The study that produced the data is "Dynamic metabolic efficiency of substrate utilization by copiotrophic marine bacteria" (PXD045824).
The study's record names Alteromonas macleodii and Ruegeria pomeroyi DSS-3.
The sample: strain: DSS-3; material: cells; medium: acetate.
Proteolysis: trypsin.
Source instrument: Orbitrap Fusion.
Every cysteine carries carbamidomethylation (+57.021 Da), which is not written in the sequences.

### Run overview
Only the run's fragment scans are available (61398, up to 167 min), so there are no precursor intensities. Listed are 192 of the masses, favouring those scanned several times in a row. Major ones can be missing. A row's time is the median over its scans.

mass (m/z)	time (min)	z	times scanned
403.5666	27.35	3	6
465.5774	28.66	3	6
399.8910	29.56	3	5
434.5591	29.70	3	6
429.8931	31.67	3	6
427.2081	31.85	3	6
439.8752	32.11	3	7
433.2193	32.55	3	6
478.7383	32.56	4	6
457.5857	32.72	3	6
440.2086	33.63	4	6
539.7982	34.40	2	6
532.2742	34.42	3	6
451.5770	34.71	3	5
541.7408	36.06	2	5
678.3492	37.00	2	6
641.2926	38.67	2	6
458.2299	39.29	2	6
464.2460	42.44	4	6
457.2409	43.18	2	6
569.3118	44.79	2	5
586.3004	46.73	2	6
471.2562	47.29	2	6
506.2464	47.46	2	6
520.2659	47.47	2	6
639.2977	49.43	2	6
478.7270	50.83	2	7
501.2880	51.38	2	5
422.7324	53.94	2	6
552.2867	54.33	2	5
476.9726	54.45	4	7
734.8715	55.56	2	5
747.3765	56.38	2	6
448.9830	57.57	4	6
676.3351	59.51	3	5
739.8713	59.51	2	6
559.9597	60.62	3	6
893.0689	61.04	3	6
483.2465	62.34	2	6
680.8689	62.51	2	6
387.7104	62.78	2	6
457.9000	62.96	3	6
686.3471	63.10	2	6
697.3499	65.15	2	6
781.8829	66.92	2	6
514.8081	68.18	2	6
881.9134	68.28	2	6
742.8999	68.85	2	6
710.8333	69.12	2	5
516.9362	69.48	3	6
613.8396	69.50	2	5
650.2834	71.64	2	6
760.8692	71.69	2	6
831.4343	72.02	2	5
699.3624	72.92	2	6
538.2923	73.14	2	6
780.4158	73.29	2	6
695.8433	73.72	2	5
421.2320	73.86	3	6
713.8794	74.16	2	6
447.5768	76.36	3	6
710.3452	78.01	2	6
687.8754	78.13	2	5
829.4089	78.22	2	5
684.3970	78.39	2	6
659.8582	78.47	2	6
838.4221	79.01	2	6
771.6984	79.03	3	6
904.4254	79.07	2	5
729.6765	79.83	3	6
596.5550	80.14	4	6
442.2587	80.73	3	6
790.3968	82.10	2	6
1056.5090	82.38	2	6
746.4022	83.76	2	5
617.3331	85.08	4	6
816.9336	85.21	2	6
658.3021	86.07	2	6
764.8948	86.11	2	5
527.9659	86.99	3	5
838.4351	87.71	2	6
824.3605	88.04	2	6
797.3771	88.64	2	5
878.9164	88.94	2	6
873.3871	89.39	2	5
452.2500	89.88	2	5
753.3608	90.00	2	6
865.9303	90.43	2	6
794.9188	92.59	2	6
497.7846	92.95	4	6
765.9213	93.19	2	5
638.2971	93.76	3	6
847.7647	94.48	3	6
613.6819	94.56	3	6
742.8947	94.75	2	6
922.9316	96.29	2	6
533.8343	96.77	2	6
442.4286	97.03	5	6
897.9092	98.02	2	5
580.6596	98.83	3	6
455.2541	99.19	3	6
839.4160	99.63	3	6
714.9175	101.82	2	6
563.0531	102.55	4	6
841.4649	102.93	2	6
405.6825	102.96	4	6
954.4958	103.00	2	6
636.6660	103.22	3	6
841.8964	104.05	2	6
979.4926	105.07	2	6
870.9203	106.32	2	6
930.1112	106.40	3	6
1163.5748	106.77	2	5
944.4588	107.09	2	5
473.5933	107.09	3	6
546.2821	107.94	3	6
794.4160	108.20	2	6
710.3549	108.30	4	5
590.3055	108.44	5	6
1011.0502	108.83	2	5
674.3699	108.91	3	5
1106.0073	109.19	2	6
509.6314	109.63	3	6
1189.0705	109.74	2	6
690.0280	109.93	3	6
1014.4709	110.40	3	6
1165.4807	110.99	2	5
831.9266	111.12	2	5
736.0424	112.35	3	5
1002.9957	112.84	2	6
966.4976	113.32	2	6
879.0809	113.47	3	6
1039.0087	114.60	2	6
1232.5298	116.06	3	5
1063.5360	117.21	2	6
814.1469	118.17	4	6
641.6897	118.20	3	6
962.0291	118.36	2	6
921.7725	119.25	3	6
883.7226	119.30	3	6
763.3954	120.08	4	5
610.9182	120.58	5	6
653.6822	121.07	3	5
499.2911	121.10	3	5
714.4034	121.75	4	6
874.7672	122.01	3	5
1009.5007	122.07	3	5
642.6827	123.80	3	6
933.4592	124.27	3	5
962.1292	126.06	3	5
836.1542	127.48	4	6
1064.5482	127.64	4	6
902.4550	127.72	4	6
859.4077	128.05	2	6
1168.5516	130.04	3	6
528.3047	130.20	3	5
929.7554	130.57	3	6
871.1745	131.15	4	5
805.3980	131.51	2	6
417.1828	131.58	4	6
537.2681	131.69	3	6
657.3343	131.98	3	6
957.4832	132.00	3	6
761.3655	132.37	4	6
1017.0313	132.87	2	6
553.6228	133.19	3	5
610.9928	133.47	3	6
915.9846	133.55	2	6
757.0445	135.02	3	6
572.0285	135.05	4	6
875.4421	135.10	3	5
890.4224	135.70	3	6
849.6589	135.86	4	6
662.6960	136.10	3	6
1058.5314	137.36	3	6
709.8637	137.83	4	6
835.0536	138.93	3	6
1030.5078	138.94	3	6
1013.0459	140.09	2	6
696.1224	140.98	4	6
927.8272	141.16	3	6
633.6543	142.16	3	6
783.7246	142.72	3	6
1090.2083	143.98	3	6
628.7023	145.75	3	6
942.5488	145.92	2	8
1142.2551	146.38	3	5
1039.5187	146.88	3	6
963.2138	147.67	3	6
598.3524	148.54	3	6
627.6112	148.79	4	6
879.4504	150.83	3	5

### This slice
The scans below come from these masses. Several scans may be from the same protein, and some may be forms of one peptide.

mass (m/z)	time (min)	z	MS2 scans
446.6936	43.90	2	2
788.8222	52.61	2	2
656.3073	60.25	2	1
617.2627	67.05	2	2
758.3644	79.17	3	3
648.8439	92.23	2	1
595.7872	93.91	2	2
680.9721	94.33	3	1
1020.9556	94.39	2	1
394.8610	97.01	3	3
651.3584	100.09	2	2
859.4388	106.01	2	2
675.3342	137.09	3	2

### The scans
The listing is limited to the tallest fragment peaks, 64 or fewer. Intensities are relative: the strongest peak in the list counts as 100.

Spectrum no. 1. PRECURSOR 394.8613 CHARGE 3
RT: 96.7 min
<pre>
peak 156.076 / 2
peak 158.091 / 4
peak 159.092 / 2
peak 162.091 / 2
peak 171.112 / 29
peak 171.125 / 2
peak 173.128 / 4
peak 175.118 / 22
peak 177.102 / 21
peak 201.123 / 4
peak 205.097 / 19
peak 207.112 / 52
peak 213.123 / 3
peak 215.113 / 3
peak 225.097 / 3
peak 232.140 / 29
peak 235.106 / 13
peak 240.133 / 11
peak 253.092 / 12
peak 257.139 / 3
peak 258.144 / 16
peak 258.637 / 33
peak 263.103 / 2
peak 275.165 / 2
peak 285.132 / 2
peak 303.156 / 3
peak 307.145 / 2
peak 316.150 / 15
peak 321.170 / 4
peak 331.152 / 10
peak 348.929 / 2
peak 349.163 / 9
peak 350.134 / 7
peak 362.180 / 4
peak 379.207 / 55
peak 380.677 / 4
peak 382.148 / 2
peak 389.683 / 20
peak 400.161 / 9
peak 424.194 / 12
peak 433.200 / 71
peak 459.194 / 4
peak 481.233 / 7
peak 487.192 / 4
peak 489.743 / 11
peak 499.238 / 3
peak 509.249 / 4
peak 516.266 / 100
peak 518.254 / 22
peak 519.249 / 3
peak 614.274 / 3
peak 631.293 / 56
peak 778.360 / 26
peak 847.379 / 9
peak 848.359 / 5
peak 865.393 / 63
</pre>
Annotation:
- y1, 175.118
- y2, 232.140
- y3, 379.207
- y4, 516.266
- y4 2+, 258.637
- y5, 631.293
- y5 2+, 316.150
- y6, 778.360
- y6 2+, 389.683
- y7, 865.393
- y7 2+, 433.200
- y8 2+, 489.743
- y9 2+, 518.254
- b2, 205.097
- y1-NH3, 158.091
- y2-NH3, 215.113
- y3-NH3, 362.180
- y4-NH3, 499.238
- y5-H2O 2+, 307.145
- y6-H2O 2+, 380.677
- y7-H2O, 847.379
- y7-NH3, 848.359
- y7-H2O 2+, 424.194
- y8-NH3 2+, 481.233
- y9-H2O 2+, 509.249
- a2, 177.102
- internal-GL, 171.112
- internal-LS-CO, 173.128
- internal-LS, 201.123
- internal-SF-CO, 207.112
- internal-DH-CO, 225.097
- internal-SF, 235.106
- internal-GLS-H2O, 240.133
- internal-DH, 253.092
- internal-HF-CO, 257.139
- internal-GLS, 258.144
- internal-FD, 263.103
- internal-HF, 285.132
- internal-SFD, 350.134
- internal-FDH, 400.161
- internal-SFDH, 487.192
Match: FGLSFDHFGR (prob. 0.99)

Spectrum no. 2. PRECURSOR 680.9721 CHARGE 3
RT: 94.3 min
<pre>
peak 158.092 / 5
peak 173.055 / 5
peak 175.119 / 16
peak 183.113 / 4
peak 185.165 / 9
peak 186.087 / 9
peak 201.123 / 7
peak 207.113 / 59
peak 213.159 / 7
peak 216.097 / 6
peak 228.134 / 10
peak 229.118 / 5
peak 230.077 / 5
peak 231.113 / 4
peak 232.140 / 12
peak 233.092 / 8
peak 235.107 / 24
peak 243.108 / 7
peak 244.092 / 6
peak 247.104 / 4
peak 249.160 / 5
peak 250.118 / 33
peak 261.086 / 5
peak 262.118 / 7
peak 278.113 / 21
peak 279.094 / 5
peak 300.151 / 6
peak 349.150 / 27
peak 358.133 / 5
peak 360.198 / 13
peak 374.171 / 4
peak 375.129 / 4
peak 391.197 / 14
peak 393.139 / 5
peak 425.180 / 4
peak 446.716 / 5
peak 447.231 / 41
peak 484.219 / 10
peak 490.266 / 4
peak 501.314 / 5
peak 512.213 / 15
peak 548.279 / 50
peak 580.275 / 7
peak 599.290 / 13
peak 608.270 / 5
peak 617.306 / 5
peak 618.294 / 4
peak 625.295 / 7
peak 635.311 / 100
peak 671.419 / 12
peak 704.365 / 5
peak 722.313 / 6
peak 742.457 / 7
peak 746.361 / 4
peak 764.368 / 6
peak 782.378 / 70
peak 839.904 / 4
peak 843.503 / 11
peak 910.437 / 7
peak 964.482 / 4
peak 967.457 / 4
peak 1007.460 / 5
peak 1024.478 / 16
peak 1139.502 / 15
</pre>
Annotation:
- y1, 175.119
- y2, 232.140
- y3, 360.198
- y4, 447.231
- y5, 548.279
- y6, 635.311
- y7, 782.378
- y8, 910.437
- y9, 967.457
- y10, 1024.478
- y11, 1139.502
- b2, 235.107
- b3, 349.150
- b4, 512.213
- b5, 625.295
- y1-NH3, 158.092
- y7-H2O, 764.368
- y8-H2O 2+, 446.716
- y10-NH3, 1007.460
- b5-NH3, 608.270
- b6-NH3, 722.313
- a2, 207.113
- a4, 484.219
- internal-DG, 173.055
- internal-GQ, 186.087
- internal-SQ, 216.097
- internal-LN, 228.134
- internal-DGG, 230.077
- internal-GGQ, 243.108
- internal-NY-CO, 250.118
- internal-FN, 262.118
- internal-NY, 278.113
- internal-DGGQ, 358.133
- internal-NYL, 391.197
- internal-NYD, 393.139
- internal-FNY, 425.180
Match: SFNYLNYDGGQFSTSQGR (prob. 0.99)

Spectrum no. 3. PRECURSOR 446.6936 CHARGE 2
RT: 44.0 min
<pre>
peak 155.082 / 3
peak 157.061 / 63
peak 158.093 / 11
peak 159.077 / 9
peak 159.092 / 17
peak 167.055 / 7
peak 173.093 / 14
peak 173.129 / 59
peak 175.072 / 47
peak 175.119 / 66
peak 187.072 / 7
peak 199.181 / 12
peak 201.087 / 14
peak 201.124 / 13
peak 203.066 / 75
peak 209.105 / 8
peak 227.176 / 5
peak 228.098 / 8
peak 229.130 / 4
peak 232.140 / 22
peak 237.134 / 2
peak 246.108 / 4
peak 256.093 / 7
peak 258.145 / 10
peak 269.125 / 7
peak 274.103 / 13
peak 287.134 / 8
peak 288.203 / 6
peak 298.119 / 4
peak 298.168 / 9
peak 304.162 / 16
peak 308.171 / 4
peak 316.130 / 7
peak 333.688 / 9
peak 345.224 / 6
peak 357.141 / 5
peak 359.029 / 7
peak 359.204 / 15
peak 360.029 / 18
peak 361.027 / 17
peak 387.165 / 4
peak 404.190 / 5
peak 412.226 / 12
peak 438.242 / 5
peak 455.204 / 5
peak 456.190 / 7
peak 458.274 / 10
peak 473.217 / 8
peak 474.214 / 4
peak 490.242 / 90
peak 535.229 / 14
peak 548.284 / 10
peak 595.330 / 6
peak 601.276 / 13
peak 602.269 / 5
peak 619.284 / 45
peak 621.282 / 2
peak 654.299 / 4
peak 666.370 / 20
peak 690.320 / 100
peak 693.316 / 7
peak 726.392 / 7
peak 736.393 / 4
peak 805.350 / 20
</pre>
Annotation:
- y1, 175.119
- y2, 304.162
- y3, 490.242
- y4, 619.284
- y5, 690.320
- y6, 805.350
- b2, 203.066
- b3, 274.103
- y1-NH3, 158.093
- y2-NH3, 287.134
- y3-NH3, 473.217
- y4-H2O, 601.276
- b3-H2O, 256.093
- a2, 175.072
- a3, 246.108
- internal-DA-CO, 159.077
- internal-AE-CO, 173.093
- internal-DA, 187.072
- internal-AE, 201.087
- internal-EW-H2O, 298.119
- internal-EW, 316.130
- internal-AEW, 387.165
- Imm-W, 159.092
Match: SDAEWER (prob. 0.99)
Further peaks fit a co-eluting peptide: IIAHVPSR/2 at m/z 446.77, with b2 227.176, y3 359.204, y4 458.274, y5 595.330, y6 666.370

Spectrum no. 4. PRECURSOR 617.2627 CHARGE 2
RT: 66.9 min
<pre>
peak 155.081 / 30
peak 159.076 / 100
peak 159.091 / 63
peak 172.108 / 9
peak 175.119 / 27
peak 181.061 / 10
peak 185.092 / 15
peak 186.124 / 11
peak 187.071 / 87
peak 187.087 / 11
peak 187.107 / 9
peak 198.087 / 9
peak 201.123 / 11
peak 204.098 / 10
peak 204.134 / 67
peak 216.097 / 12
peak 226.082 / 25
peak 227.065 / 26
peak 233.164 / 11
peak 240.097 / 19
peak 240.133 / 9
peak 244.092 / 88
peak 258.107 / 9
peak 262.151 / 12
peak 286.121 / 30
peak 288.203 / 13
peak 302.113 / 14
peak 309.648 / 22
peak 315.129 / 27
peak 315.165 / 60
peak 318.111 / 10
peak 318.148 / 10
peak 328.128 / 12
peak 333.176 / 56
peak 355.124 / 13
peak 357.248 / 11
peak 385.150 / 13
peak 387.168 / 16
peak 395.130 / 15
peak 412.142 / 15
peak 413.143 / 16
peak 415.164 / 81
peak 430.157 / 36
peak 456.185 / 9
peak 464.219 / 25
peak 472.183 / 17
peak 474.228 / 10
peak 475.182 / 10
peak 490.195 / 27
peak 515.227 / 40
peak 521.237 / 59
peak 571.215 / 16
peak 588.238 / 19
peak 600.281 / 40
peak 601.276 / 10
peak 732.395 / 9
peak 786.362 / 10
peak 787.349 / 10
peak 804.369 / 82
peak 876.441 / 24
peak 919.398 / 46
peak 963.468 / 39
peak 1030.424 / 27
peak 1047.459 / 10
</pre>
Annotation:
- y2, 204.134
- y3, 333.176
- y4, 464.219
- y5, 521.237
- y6 2+, 309.648
- y7, 804.369
- y8, 919.398
- y9, 1047.459
- b2, 187.071
- b3, 315.129
- b4, 430.157
- y2-H2O, 186.124
- y2-NH3, 187.107
- y3-H2O, 315.165
- y6-H2O, 600.281
- y7-H2O, 786.362
- y7-NH3, 787.349
- y9-NH3, 1030.424
- y9-H2O 2+, 515.227
- b4-H2O, 412.142
- a2, 159.076
- internal-PG, 155.081
- internal-QD-CO, 216.097
- internal-EQ-H2O, 240.097
- internal-QD, 244.092
- internal-EQ, 258.107
- internal-PGM, 286.121
- internal-DW, 302.113
- internal-GME, 318.111
- internal-PGME, 415.164
- internal-DWPG, 456.185
- internal-PGMEG, 472.183
- Imm-W, 159.091
Match: GEQDWPGMEGK (prob. 0.99)

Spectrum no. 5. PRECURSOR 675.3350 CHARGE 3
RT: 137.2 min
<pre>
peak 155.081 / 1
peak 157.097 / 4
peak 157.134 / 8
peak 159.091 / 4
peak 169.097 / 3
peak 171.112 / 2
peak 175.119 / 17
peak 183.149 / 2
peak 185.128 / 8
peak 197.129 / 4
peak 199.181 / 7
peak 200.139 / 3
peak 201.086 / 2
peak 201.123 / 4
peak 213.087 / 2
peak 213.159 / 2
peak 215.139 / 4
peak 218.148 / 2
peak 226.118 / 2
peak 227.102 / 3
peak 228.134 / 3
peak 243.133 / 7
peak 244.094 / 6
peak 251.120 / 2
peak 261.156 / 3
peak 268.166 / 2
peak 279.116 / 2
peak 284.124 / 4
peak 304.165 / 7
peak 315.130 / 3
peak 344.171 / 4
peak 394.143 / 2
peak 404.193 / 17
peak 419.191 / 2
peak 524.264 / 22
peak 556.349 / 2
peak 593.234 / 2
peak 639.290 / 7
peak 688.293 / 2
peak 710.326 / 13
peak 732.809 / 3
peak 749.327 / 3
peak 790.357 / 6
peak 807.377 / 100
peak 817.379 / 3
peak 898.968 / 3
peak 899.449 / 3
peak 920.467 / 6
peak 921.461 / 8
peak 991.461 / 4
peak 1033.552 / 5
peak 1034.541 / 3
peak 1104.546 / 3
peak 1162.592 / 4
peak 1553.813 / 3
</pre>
Annotation:
- y1, 175.119
- y3, 524.264
- y4, 639.290
- y5, 710.326
- y6, 807.377
- y6 2+, 404.193
- y7, 920.467
- y8, 1033.552
- y9, 1162.592
- b2, 157.097
- b3, 304.165
- b7, 749.327
- b9, 991.461
- b10, 1104.546
- y2-NH3, 344.171
- y6-NH3, 790.357
- internal-AL-CO, 157.134
- internal-PA, 169.097
- internal-AL, 185.128
- internal-LE-CO, 215.139
- internal-LE, 243.133
- internal-DQ, 244.094
- internal-FM-CO, 251.120
- internal-FM, 279.116
- internal-PAD, 284.124
- internal-DQA, 315.130
- internal-FMD, 394.143
- Imm-W, 159.091
Match: GVFMDQALEILPADYWR (prob. 0.99)

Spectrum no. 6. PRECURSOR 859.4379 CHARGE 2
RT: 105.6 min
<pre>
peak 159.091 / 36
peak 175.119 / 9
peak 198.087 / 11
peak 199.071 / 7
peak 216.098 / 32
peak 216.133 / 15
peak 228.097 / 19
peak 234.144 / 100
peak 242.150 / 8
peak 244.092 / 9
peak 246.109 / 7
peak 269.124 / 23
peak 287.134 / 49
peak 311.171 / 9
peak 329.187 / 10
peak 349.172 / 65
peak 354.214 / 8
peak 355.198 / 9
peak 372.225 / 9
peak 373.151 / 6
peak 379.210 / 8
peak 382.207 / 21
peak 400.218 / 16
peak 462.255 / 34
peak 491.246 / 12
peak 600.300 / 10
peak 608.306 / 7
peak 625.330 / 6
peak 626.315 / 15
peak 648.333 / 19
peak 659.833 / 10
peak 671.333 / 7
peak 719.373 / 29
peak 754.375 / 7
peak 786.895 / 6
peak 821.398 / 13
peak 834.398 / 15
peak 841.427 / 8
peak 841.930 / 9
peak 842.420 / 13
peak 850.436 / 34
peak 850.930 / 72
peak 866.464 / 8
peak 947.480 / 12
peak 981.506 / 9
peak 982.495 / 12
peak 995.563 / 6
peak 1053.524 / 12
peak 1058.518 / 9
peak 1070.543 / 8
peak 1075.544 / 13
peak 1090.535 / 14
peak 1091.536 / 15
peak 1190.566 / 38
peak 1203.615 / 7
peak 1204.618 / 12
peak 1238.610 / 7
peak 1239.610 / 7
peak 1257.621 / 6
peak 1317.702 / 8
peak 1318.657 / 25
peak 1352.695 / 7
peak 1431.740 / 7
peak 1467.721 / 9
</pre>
Annotation:
- y2, 234.144
- y3, 349.172
- y4, 462.255
- y5, 648.333
- y6, 719.373
- y7, 834.398
- y8, 947.480
- y9, 1075.544
- y10, 1190.566
- y11, 1318.657
- y11 2+, 659.833
- y12, 1431.740
- b2, 216.098
- b3, 287.134
- b4, 400.218
- b10, 1070.543
- y2-H2O, 216.133
- y9-NH3, 1058.518
- y14-NH3 2+, 786.895
- b2-H2O, 198.087
- b2-NH3, 199.071
- b3-H2O, 269.124
- b4-H2O, 382.207
- b6-H2O, 625.330
- b6-NH3, 626.315
- b7-NH3, 754.375
- b8-H2O, 866.464
- b9-H2O, 981.506
- b10-NH3, 1053.524
- b11-H2O, 1238.610
- b13-NH3, 1467.721
- a4, 372.225
- p-H2O 2+, 850.436
- p-NH3 2+, 850.930
- internal-QL, 242.150
- internal-DQ, 244.092
- internal-DAW, 373.151
- Imm-W, 159.091
- b11-H2O isotope, 1239.610
Match: QSALKDQLDAWIDSK (prob. 0.99)

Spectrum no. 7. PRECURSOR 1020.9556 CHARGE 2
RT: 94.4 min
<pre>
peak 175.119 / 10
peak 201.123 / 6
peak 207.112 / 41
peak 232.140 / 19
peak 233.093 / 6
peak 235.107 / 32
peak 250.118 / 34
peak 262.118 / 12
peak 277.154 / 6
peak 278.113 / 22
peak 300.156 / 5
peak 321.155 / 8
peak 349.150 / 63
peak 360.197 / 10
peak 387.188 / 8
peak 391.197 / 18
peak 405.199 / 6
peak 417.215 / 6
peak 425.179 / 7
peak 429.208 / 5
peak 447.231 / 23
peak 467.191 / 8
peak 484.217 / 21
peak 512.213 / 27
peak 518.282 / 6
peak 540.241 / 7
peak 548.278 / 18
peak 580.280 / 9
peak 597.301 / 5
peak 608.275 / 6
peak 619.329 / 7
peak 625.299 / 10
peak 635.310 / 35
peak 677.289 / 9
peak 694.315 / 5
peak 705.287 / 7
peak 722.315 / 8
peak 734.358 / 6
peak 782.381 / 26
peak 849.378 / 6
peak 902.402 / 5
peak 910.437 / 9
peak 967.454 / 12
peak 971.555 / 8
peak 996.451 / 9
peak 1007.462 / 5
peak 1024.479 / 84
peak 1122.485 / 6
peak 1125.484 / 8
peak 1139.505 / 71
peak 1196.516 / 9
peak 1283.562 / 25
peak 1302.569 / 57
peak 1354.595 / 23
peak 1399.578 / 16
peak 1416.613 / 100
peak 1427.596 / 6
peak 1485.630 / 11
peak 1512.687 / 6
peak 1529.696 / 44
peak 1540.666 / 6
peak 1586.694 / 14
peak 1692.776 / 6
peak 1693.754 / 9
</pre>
The same neutral mass as scan 2, in a different charge state and at about the same time. The peaks in common include that scan's y4, y5, y6, y7, y8, y9, y10 and y11.
Annotation:
- y1, 175.119
- y2, 232.140
- y3, 360.197
- y4, 447.231
- y5, 548.278
- y6, 635.310
- y7, 782.381
- y8, 910.437
- y9, 967.454
- y10, 1024.479
- y11, 1139.505
- y12, 1302.569
- y13, 1416.613
- y14, 1529.696
- b2, 235.107
- b3, 349.150
- b4, 512.213
- b5, 625.299
- b7, 902.402
- y11-NH3, 1122.485
- y13-NH3, 1399.578
- b5-NH3, 608.275
- b6-NH3, 722.315
- a2, 207.112
- a3, 321.155
- a4, 484.217
- a5, 597.301
- internal-NY-CO, 250.118
- internal-FN, 262.118
- internal-YL, 277.154
- internal-NY, 278.113
- internal-NYL, 391.197
- internal-FNY, 425.179
Match: SFNYLNYDGGQFSTSQGR (prob. 0.99)
Further peaks fit a co-eluting peptide: DGVGGATMASAEFDDTIEEK/2 at m/z 1021.95, with y3 405.199, y4 518.282, y5 619.329, y6 734.358, y7 849.378, y8 996.451, y11 1283.562, y12 1354.595, y13 1485.630, y14 1586.694

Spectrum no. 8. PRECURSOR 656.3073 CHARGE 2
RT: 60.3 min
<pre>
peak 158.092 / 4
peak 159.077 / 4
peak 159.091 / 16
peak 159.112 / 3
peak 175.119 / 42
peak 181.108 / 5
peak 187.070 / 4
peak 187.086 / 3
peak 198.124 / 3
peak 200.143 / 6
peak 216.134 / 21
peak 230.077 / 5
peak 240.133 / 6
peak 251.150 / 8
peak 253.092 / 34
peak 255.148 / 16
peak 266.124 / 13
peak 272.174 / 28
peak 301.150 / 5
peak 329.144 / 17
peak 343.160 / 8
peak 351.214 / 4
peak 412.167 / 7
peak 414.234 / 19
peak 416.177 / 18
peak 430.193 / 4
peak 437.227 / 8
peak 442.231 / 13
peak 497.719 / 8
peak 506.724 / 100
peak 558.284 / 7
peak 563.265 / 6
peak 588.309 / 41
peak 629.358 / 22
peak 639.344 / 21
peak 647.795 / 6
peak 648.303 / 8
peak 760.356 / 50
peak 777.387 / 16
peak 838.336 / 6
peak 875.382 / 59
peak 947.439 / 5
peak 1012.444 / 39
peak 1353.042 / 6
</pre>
Annotation:
- y1, 175.119
- y5, 588.309
- y7, 760.356
- y8, 875.382
- y9, 1012.444
- y9 2+, 506.724
- y10 2+, 563.265
- b3, 437.227
- y1-NH3, 158.092
- y9-H2O 2+, 497.719
- a2, 272.174
- p-NH3 2+, 647.795
- internal-GDG, 230.077
- internal-LH, 251.150
- internal-HD, 253.092
- internal-GDGL, 343.160
- Imm-W, 159.091
Match: WLHDGDGLQDR (prob. 0.99)

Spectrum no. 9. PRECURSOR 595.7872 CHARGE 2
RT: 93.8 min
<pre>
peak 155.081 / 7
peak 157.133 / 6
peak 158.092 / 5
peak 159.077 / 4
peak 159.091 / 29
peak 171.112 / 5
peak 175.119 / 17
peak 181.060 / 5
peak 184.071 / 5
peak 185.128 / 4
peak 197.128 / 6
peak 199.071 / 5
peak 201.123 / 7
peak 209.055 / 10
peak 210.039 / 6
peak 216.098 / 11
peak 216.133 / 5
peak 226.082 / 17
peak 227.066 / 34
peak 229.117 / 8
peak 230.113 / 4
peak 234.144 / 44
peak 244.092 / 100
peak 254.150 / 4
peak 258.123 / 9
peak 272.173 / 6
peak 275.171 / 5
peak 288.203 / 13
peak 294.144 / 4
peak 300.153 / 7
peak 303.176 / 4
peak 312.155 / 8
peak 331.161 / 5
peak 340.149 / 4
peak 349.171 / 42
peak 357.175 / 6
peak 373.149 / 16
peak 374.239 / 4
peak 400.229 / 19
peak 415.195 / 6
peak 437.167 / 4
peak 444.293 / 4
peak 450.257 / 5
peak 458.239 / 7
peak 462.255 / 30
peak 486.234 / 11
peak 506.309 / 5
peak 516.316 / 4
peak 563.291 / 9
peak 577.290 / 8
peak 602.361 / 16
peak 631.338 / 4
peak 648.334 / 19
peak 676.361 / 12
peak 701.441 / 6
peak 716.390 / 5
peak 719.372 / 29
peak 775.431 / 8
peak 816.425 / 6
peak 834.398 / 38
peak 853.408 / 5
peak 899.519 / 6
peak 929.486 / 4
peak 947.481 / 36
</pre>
Relative to scan 6, the neutral mass is about 527.30 Da lighter. The peaks in common include that scan's y2, y3, y4, y5, y6, y7 and y8.
Annotation:
- y2, 234.144
- y3, 349.171
- y4, 462.255
- y5, 648.334
- y6, 719.372
- y7, 834.398
- y8, 947.481
- b2, 244.092
- b3, 357.175
- y2-H2O, 216.133
- y3-H2O, 331.161
- b2-H2O, 226.082
- b2-NH3, 227.066
- b3-NH3, 340.149
- a2, 216.098
- internal-LD-CO, 201.123
- internal-LD, 229.117
- internal-AW, 258.123
- internal-LDA, 300.153
- internal-DAW, 373.149
- internal-WID, 415.195
- internal-LDAW, 486.234
- Imm-W, 159.091
Match: DQLDAWIDSK (prob. 0.99)
Further peaks fit a co-eluting peptide: ATLSDHIDLPGVYPAGR/3 at m/z 594.64, with y1 175.119, y3 303.176, y4 400.229, y5 563.291, b8 853.408

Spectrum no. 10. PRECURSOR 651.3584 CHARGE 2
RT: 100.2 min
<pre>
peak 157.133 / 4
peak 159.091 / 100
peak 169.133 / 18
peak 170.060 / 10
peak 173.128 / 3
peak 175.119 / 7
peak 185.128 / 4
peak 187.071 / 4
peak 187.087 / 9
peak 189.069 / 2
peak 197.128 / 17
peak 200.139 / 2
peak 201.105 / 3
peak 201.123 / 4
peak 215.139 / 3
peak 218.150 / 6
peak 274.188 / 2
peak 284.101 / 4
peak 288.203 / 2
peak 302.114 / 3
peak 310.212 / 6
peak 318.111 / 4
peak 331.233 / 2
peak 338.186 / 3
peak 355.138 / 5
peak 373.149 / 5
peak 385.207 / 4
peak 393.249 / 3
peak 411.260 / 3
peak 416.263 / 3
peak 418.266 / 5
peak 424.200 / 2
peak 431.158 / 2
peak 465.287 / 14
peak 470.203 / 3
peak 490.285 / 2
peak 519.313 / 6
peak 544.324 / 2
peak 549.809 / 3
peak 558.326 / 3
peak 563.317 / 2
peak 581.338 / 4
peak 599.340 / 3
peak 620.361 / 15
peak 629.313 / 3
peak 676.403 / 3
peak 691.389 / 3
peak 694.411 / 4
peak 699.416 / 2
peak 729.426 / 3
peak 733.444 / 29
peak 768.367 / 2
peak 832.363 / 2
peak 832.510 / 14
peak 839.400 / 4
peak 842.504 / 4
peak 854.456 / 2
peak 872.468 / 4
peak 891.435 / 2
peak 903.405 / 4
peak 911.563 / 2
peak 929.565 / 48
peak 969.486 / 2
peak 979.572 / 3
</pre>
Annotation:
- y2, 218.150
- y3, 331.233
- y4, 418.266
- y5, 519.313
- y6, 620.361
- y7, 733.444
- y8, 832.510
- y9, 929.565
- y9 2+, 465.287
- y10 2+, 558.326
- b2, 187.071
- b3, 373.149
- b4, 470.203
- y2-H2O, 200.139
- y2-NH3, 201.123
- y9-H2O, 911.563
- y10-NH3 2+, 549.809
- b3-H2O, 355.138
- internal-IA-CO, 157.133
- internal-PV-CO, 169.133
- internal-IA, 185.128
- internal-PV, 197.128
- internal-LT, 215.139
- internal-DW, 302.114
- internal-PVL, 310.212
- internal-PVLT, 411.260
- internal-PVLTTS, 599.340
- Imm-W, 159.091
Match: ADWPVLTTSIAK (prob. 0.99)
Further peaks fit a co-eluting peptide: QGFDYFQGIAR/2 at m/z 651.32, with y1 175.119, y4 416.263, y5 544.324, y6 691.389, y7 854.456

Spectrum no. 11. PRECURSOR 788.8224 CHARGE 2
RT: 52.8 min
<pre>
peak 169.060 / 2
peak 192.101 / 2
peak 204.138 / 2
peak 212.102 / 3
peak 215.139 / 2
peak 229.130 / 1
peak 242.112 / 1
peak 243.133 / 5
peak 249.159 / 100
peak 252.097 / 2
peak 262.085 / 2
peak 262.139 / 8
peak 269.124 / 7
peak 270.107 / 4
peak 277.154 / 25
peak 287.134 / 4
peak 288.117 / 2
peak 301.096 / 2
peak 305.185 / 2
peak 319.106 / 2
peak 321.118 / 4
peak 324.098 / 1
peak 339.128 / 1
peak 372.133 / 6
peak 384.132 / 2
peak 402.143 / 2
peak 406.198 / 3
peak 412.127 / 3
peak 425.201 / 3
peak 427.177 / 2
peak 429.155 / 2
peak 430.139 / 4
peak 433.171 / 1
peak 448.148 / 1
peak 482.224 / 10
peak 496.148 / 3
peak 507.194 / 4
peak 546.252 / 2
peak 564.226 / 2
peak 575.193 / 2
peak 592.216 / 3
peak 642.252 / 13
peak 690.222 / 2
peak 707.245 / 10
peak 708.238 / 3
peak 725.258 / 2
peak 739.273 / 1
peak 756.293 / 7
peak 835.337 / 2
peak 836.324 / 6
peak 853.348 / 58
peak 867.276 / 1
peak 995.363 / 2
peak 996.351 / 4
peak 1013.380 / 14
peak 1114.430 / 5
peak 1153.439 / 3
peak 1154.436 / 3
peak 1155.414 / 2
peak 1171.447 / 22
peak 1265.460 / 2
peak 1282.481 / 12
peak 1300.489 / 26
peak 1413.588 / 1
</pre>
Annotation:
- y2, 262.139
- y3, 425.201
- y4, 482.224
- y5, 642.252
- y6, 756.293
- y7, 853.348
- y7 2+, 427.177
- y8, 1013.380
- y8 2+, 507.194
- y9, 1114.430
- y10, 1171.447
- y11, 1300.489
- y12, 1413.588
- b2, 277.154
- b3, 406.198
- y6-NH3, 739.273
- y7-H2O, 835.337
- y7-NH3, 836.324
- y8-H2O, 995.363
- y8-NH3, 996.351
- y10-H2O, 1153.439
- y11-H2O, 1282.481
- b5-H2O, 546.252
- a2, 249.159
- internal-PN, 212.102
- internal-IE-CO, 215.139
- internal-IE, 243.133
- internal-TC, 262.085
- internal-EGT-H2O, 270.107
- internal-EGT, 288.117
- internal-GTC-H2O, 301.096
- internal-GTC, 319.106
- internal-CPN, 372.133
- internal-PNCG, 429.155
- internal-EGTC, 448.148
- internal-CGYD, 496.148
- internal-PNCGY, 592.216
- internal-PNCGYD, 707.245
- y10-H2O isotope, 1154.436
Match: YIEGTCPNCGYDK (prob. 0.99)

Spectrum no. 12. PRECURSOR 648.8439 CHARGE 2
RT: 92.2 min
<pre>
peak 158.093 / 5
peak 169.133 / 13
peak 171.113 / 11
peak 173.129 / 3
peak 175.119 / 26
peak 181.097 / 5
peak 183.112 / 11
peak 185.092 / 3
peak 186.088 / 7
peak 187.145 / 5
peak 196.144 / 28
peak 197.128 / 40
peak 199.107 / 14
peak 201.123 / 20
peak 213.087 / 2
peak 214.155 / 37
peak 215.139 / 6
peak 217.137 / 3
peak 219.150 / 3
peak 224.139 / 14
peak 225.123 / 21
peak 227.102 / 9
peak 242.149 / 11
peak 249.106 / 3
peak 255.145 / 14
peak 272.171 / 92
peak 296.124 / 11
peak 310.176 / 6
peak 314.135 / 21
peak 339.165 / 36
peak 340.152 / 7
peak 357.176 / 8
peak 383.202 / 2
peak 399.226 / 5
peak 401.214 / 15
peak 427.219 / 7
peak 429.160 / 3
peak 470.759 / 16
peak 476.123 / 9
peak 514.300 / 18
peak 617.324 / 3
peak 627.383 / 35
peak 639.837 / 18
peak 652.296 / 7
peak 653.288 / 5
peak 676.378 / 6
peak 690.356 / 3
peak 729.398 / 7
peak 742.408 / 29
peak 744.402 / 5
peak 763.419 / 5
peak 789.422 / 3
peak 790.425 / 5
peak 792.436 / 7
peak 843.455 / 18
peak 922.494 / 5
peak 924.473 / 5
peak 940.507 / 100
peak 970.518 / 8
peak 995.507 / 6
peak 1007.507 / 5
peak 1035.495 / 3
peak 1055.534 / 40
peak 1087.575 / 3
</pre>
Annotation:
- y1, 175.119
- y2, 272.171
- y3, 401.214
- y4, 514.300
- y5, 627.383
- y6, 742.408
- y7, 843.455
- y8, 940.507
- y8 2+, 470.759
- y9, 1055.534
- b2, 242.149
- b3, 357.176
- y1-NH3, 158.093
- y2-NH3, 255.145
- y3-H2O, 383.202
- y8-H2O, 922.494
- b2-H2O, 224.139
- b2-NH3, 225.123
- b3-H2O, 339.165
- b3-NH3, 340.152
- b6-H2O, 652.296
- b9-H2O, 1007.507
- a2, 214.155
- p-H2O 2+, 639.837
- internal-PT-CO, 171.113
- internal-PT-H2O, 181.097
- internal-DP-CO, 185.092
- internal-PT, 199.107
- internal-DP, 213.087
- internal-EP, 227.102
- internal-DPT-H2O, 296.124
- internal-DPT, 314.135
- internal-LDPT, 427.219
- internal-DPTD, 429.160
Match: QLDPTDLIEPR (prob. 0.99)

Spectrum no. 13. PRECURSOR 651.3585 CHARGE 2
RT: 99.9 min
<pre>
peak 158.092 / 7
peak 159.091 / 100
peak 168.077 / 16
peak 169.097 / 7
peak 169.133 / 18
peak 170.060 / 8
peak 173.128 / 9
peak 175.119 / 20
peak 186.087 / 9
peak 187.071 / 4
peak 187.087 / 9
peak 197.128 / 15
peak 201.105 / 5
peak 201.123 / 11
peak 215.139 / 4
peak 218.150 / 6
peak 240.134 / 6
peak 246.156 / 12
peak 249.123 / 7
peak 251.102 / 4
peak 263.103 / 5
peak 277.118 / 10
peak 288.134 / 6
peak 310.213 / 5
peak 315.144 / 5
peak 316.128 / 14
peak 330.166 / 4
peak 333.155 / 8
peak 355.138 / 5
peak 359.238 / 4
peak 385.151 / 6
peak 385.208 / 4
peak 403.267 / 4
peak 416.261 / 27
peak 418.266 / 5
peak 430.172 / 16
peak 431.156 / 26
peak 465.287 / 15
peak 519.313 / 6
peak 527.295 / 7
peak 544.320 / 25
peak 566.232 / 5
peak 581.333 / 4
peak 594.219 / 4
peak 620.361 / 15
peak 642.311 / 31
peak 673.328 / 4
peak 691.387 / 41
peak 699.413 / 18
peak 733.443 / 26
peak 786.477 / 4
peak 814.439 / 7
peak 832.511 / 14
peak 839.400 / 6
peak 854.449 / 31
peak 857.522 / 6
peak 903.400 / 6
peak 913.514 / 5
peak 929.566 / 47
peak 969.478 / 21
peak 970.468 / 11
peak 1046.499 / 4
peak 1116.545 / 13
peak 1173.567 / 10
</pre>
Same precursor as scan 10 and at about the same time. The peaks in common include scan 10's y2, y4, y5, y6, y7, y8, y9 and y9 2+.
Annotation:
- y2, 218.150
- y4, 418.266
- y5, 519.313
- y6, 620.361
- y7, 733.443
- y8, 832.511
- y9, 929.566
- y9 2+, 465.287
- b2, 187.071
- y2-NH3, 201.123
- b3-H2O, 355.138
- internal-PVL, 310.213
- Imm-W, 159.091
Match: ADWPVLTTSIAK (prob. 0.99)
Further peaks fit a co-eluting peptide: QGFDYFQGIAR/2 at m/z 651.32, with y1 175.119, b2 186.087, y2 246.156, b3 333.155, y3 359.238, y4 416.261, y5 544.320, y6 691.387, y7 854.449, y8 969.478, y9 1116.545, y10 1173.567

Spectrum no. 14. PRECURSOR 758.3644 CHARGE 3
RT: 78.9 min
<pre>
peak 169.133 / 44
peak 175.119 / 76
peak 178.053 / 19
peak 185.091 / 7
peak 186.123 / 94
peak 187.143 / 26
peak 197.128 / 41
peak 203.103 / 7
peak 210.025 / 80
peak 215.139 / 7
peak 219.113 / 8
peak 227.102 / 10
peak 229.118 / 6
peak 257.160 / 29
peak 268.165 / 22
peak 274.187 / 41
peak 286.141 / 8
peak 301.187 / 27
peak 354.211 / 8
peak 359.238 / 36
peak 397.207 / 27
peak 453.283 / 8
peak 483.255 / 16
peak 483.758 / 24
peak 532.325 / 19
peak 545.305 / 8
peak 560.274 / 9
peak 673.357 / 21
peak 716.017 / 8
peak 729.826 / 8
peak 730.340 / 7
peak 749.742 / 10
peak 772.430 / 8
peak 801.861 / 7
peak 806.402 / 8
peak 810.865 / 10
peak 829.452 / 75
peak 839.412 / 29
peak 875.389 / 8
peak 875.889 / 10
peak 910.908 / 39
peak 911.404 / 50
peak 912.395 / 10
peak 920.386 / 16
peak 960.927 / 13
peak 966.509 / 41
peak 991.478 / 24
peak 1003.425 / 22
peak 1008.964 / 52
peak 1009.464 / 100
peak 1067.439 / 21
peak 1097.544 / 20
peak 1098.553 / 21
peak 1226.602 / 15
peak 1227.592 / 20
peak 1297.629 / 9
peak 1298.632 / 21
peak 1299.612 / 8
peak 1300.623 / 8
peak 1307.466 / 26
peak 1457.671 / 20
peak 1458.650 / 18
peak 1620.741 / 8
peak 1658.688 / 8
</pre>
Annotation:
- y1, 175.119
- y3, 359.238
- y5, 545.305
- y6, 673.357
- y7, 772.430
- y8, 829.452
- y9, 966.509
- y9 2+, 483.758
- y10, 1097.544
- y11, 1226.602
- y12, 1297.629
- y13, 1457.671
- y14, 1620.741
- y14 2+, 810.865
- y15 2+, 875.389
- y16 2+, 910.908
- y18 2+, 1008.964
- b3, 257.160
- b4, 354.211
- b5, 453.283
- y14-H2O 2+, 801.861
- internal-PVA, 268.165
- internal-PVAE, 397.207
- internal-PVAEY, 560.274
- y15 2+ isotope, 875.889
- y16 2+ isotope, 911.404
- y18 2+ isotope, 1009.464
- y10 isotope, 1098.553
Match: AGKPVAEYCAEMHGVQADIAR (prob. 0.99)

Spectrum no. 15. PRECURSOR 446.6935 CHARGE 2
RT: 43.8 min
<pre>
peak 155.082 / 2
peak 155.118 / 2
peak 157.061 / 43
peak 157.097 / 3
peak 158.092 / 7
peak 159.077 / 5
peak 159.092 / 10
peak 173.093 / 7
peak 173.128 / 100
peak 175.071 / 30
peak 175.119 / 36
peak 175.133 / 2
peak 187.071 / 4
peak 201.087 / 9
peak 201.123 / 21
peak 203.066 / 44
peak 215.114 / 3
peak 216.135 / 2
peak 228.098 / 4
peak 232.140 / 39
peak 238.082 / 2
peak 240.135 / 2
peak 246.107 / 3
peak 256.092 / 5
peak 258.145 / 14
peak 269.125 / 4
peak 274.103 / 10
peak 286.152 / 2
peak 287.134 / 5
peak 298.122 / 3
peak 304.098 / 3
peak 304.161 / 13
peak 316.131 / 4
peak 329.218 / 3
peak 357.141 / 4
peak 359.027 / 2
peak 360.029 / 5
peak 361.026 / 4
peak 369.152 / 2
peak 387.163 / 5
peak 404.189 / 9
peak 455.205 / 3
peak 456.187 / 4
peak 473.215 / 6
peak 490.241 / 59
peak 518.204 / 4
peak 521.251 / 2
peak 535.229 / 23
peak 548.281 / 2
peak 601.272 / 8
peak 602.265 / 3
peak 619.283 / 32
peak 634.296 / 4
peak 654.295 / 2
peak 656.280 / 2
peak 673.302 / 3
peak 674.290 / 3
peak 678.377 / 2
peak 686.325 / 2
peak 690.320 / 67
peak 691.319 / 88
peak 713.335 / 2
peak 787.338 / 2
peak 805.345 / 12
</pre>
Same precursor as scan 3 and at about the same time. Shared peaks include that scan's b2, b3, y1, y2, y3, y4, y5 and y6.
Annotation:
- y1, 175.119
- y2, 304.161
- y3, 490.241
- y4, 619.283
- y5, 690.320
- y6, 805.345
- b2, 203.066
- b3, 274.103
- y1-NH3, 158.092
- y2-H2O, 286.152
- y2-NH3, 287.134
- y3-NH3, 473.215
- y4-H2O, 601.272
- y6-H2O, 787.338
- b3-H2O, 256.092
- a2, 175.071
- a3, 246.107
- internal-DA-CO, 159.077
- internal-AE-CO, 173.093
- internal-DA, 187.071
- internal-AE, 201.087
- internal-EW, 316.131
- internal-AEW, 387.163
- Imm-W, 159.092
Match: SDAEWER (prob. 0.99)
Further peaks fit a co-eluting peptide: TVGVMGDGR/2 at m/z 446.22, with b2 201.123, y2 232.140, b3 258.145, y4 404.189, y5 535.229, y6 634.296, y7 691.319

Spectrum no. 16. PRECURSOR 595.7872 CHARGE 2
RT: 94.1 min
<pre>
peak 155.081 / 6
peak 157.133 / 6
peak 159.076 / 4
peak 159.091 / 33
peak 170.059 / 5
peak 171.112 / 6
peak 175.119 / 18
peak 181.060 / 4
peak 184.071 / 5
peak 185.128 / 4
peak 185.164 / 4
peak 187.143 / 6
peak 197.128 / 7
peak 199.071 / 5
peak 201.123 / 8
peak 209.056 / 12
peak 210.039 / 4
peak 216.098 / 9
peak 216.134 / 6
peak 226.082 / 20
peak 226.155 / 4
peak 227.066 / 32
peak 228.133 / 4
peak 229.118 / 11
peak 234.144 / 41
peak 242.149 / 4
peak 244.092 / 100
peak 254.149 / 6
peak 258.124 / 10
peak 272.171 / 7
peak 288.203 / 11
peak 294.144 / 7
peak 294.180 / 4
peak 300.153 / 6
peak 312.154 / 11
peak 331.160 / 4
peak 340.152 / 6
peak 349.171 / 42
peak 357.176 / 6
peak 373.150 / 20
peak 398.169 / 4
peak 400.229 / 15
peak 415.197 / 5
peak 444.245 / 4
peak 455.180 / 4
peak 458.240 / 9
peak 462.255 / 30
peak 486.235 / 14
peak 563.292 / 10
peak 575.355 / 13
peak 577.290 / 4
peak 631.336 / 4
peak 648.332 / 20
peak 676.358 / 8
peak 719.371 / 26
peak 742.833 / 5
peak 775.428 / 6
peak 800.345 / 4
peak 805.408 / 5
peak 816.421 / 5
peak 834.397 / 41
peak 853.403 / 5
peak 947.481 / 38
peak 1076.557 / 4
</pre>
The same precursor as scan 9 and at about the same time. Recurring here: that scan's b3, y2, y3, y4, y5, y6, y7 and y8.
Annotation:
- y2, 234.144
- y3, 349.171
- y4, 462.255
- y5, 648.332
- y6, 719.371
- y7, 834.397
- y8, 947.481
- b2, 244.092
- b3, 357.176
- y2-H2O, 216.134
- y3-H2O, 331.160
- y4-H2O, 444.245
- b2-H2O, 226.082
- b2-NH3, 227.066
- b3-NH3, 340.152
- b4-NH3, 455.180
- a2, 216.098
- internal-LD-CO, 201.123
- internal-LD, 229.118
- internal-QL, 242.149
- internal-AW, 258.124
- internal-LDA, 300.153
- internal-DAW, 373.150
- internal-WID, 415.197
- internal-LDAW, 486.235
- Imm-W, 159.091
Match: DQLDAWIDSK (prob. 0.99)

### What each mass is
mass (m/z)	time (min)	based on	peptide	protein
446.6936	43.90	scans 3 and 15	SDAEWER	metG
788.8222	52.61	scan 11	YIEGTCPNCGYDK	metG
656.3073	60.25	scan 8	WLHDGDGLQDR	metG
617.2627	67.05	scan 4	GEQDWPGMEGK	metG
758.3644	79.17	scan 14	AGKPVAEYCAEMHGVQADIAR	metG
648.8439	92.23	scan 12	QLDPTDLIEPR	metG
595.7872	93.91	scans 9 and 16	DQLDAWIDSK	metG
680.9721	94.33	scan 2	SFNYLNYDGGQFSTSQGR	metG
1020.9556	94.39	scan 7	SFNYLNYDGGQFSTSQGR	metG
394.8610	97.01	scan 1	FGLSFDHFGR	metG
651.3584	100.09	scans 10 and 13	ADWPVLTTSIAK	metG
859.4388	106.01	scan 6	QSALKDQLDAWIDSK	metG
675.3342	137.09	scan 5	GVFMDQALEILPADYWR	metG

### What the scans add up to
- Scans 1, 2, 3, 4, 5, 6, 7, 8, 9, 10, 11, 12, 13, 14, 15 and 16: 12 peptides of Methionine--tRNA ligase (metG, Q5LTL1). These scans cover residues 63-83, 85-94, 138-150, 162-172, 193-219, 221-231, 246-256, 282-288 and 336-370 of its 572 residues.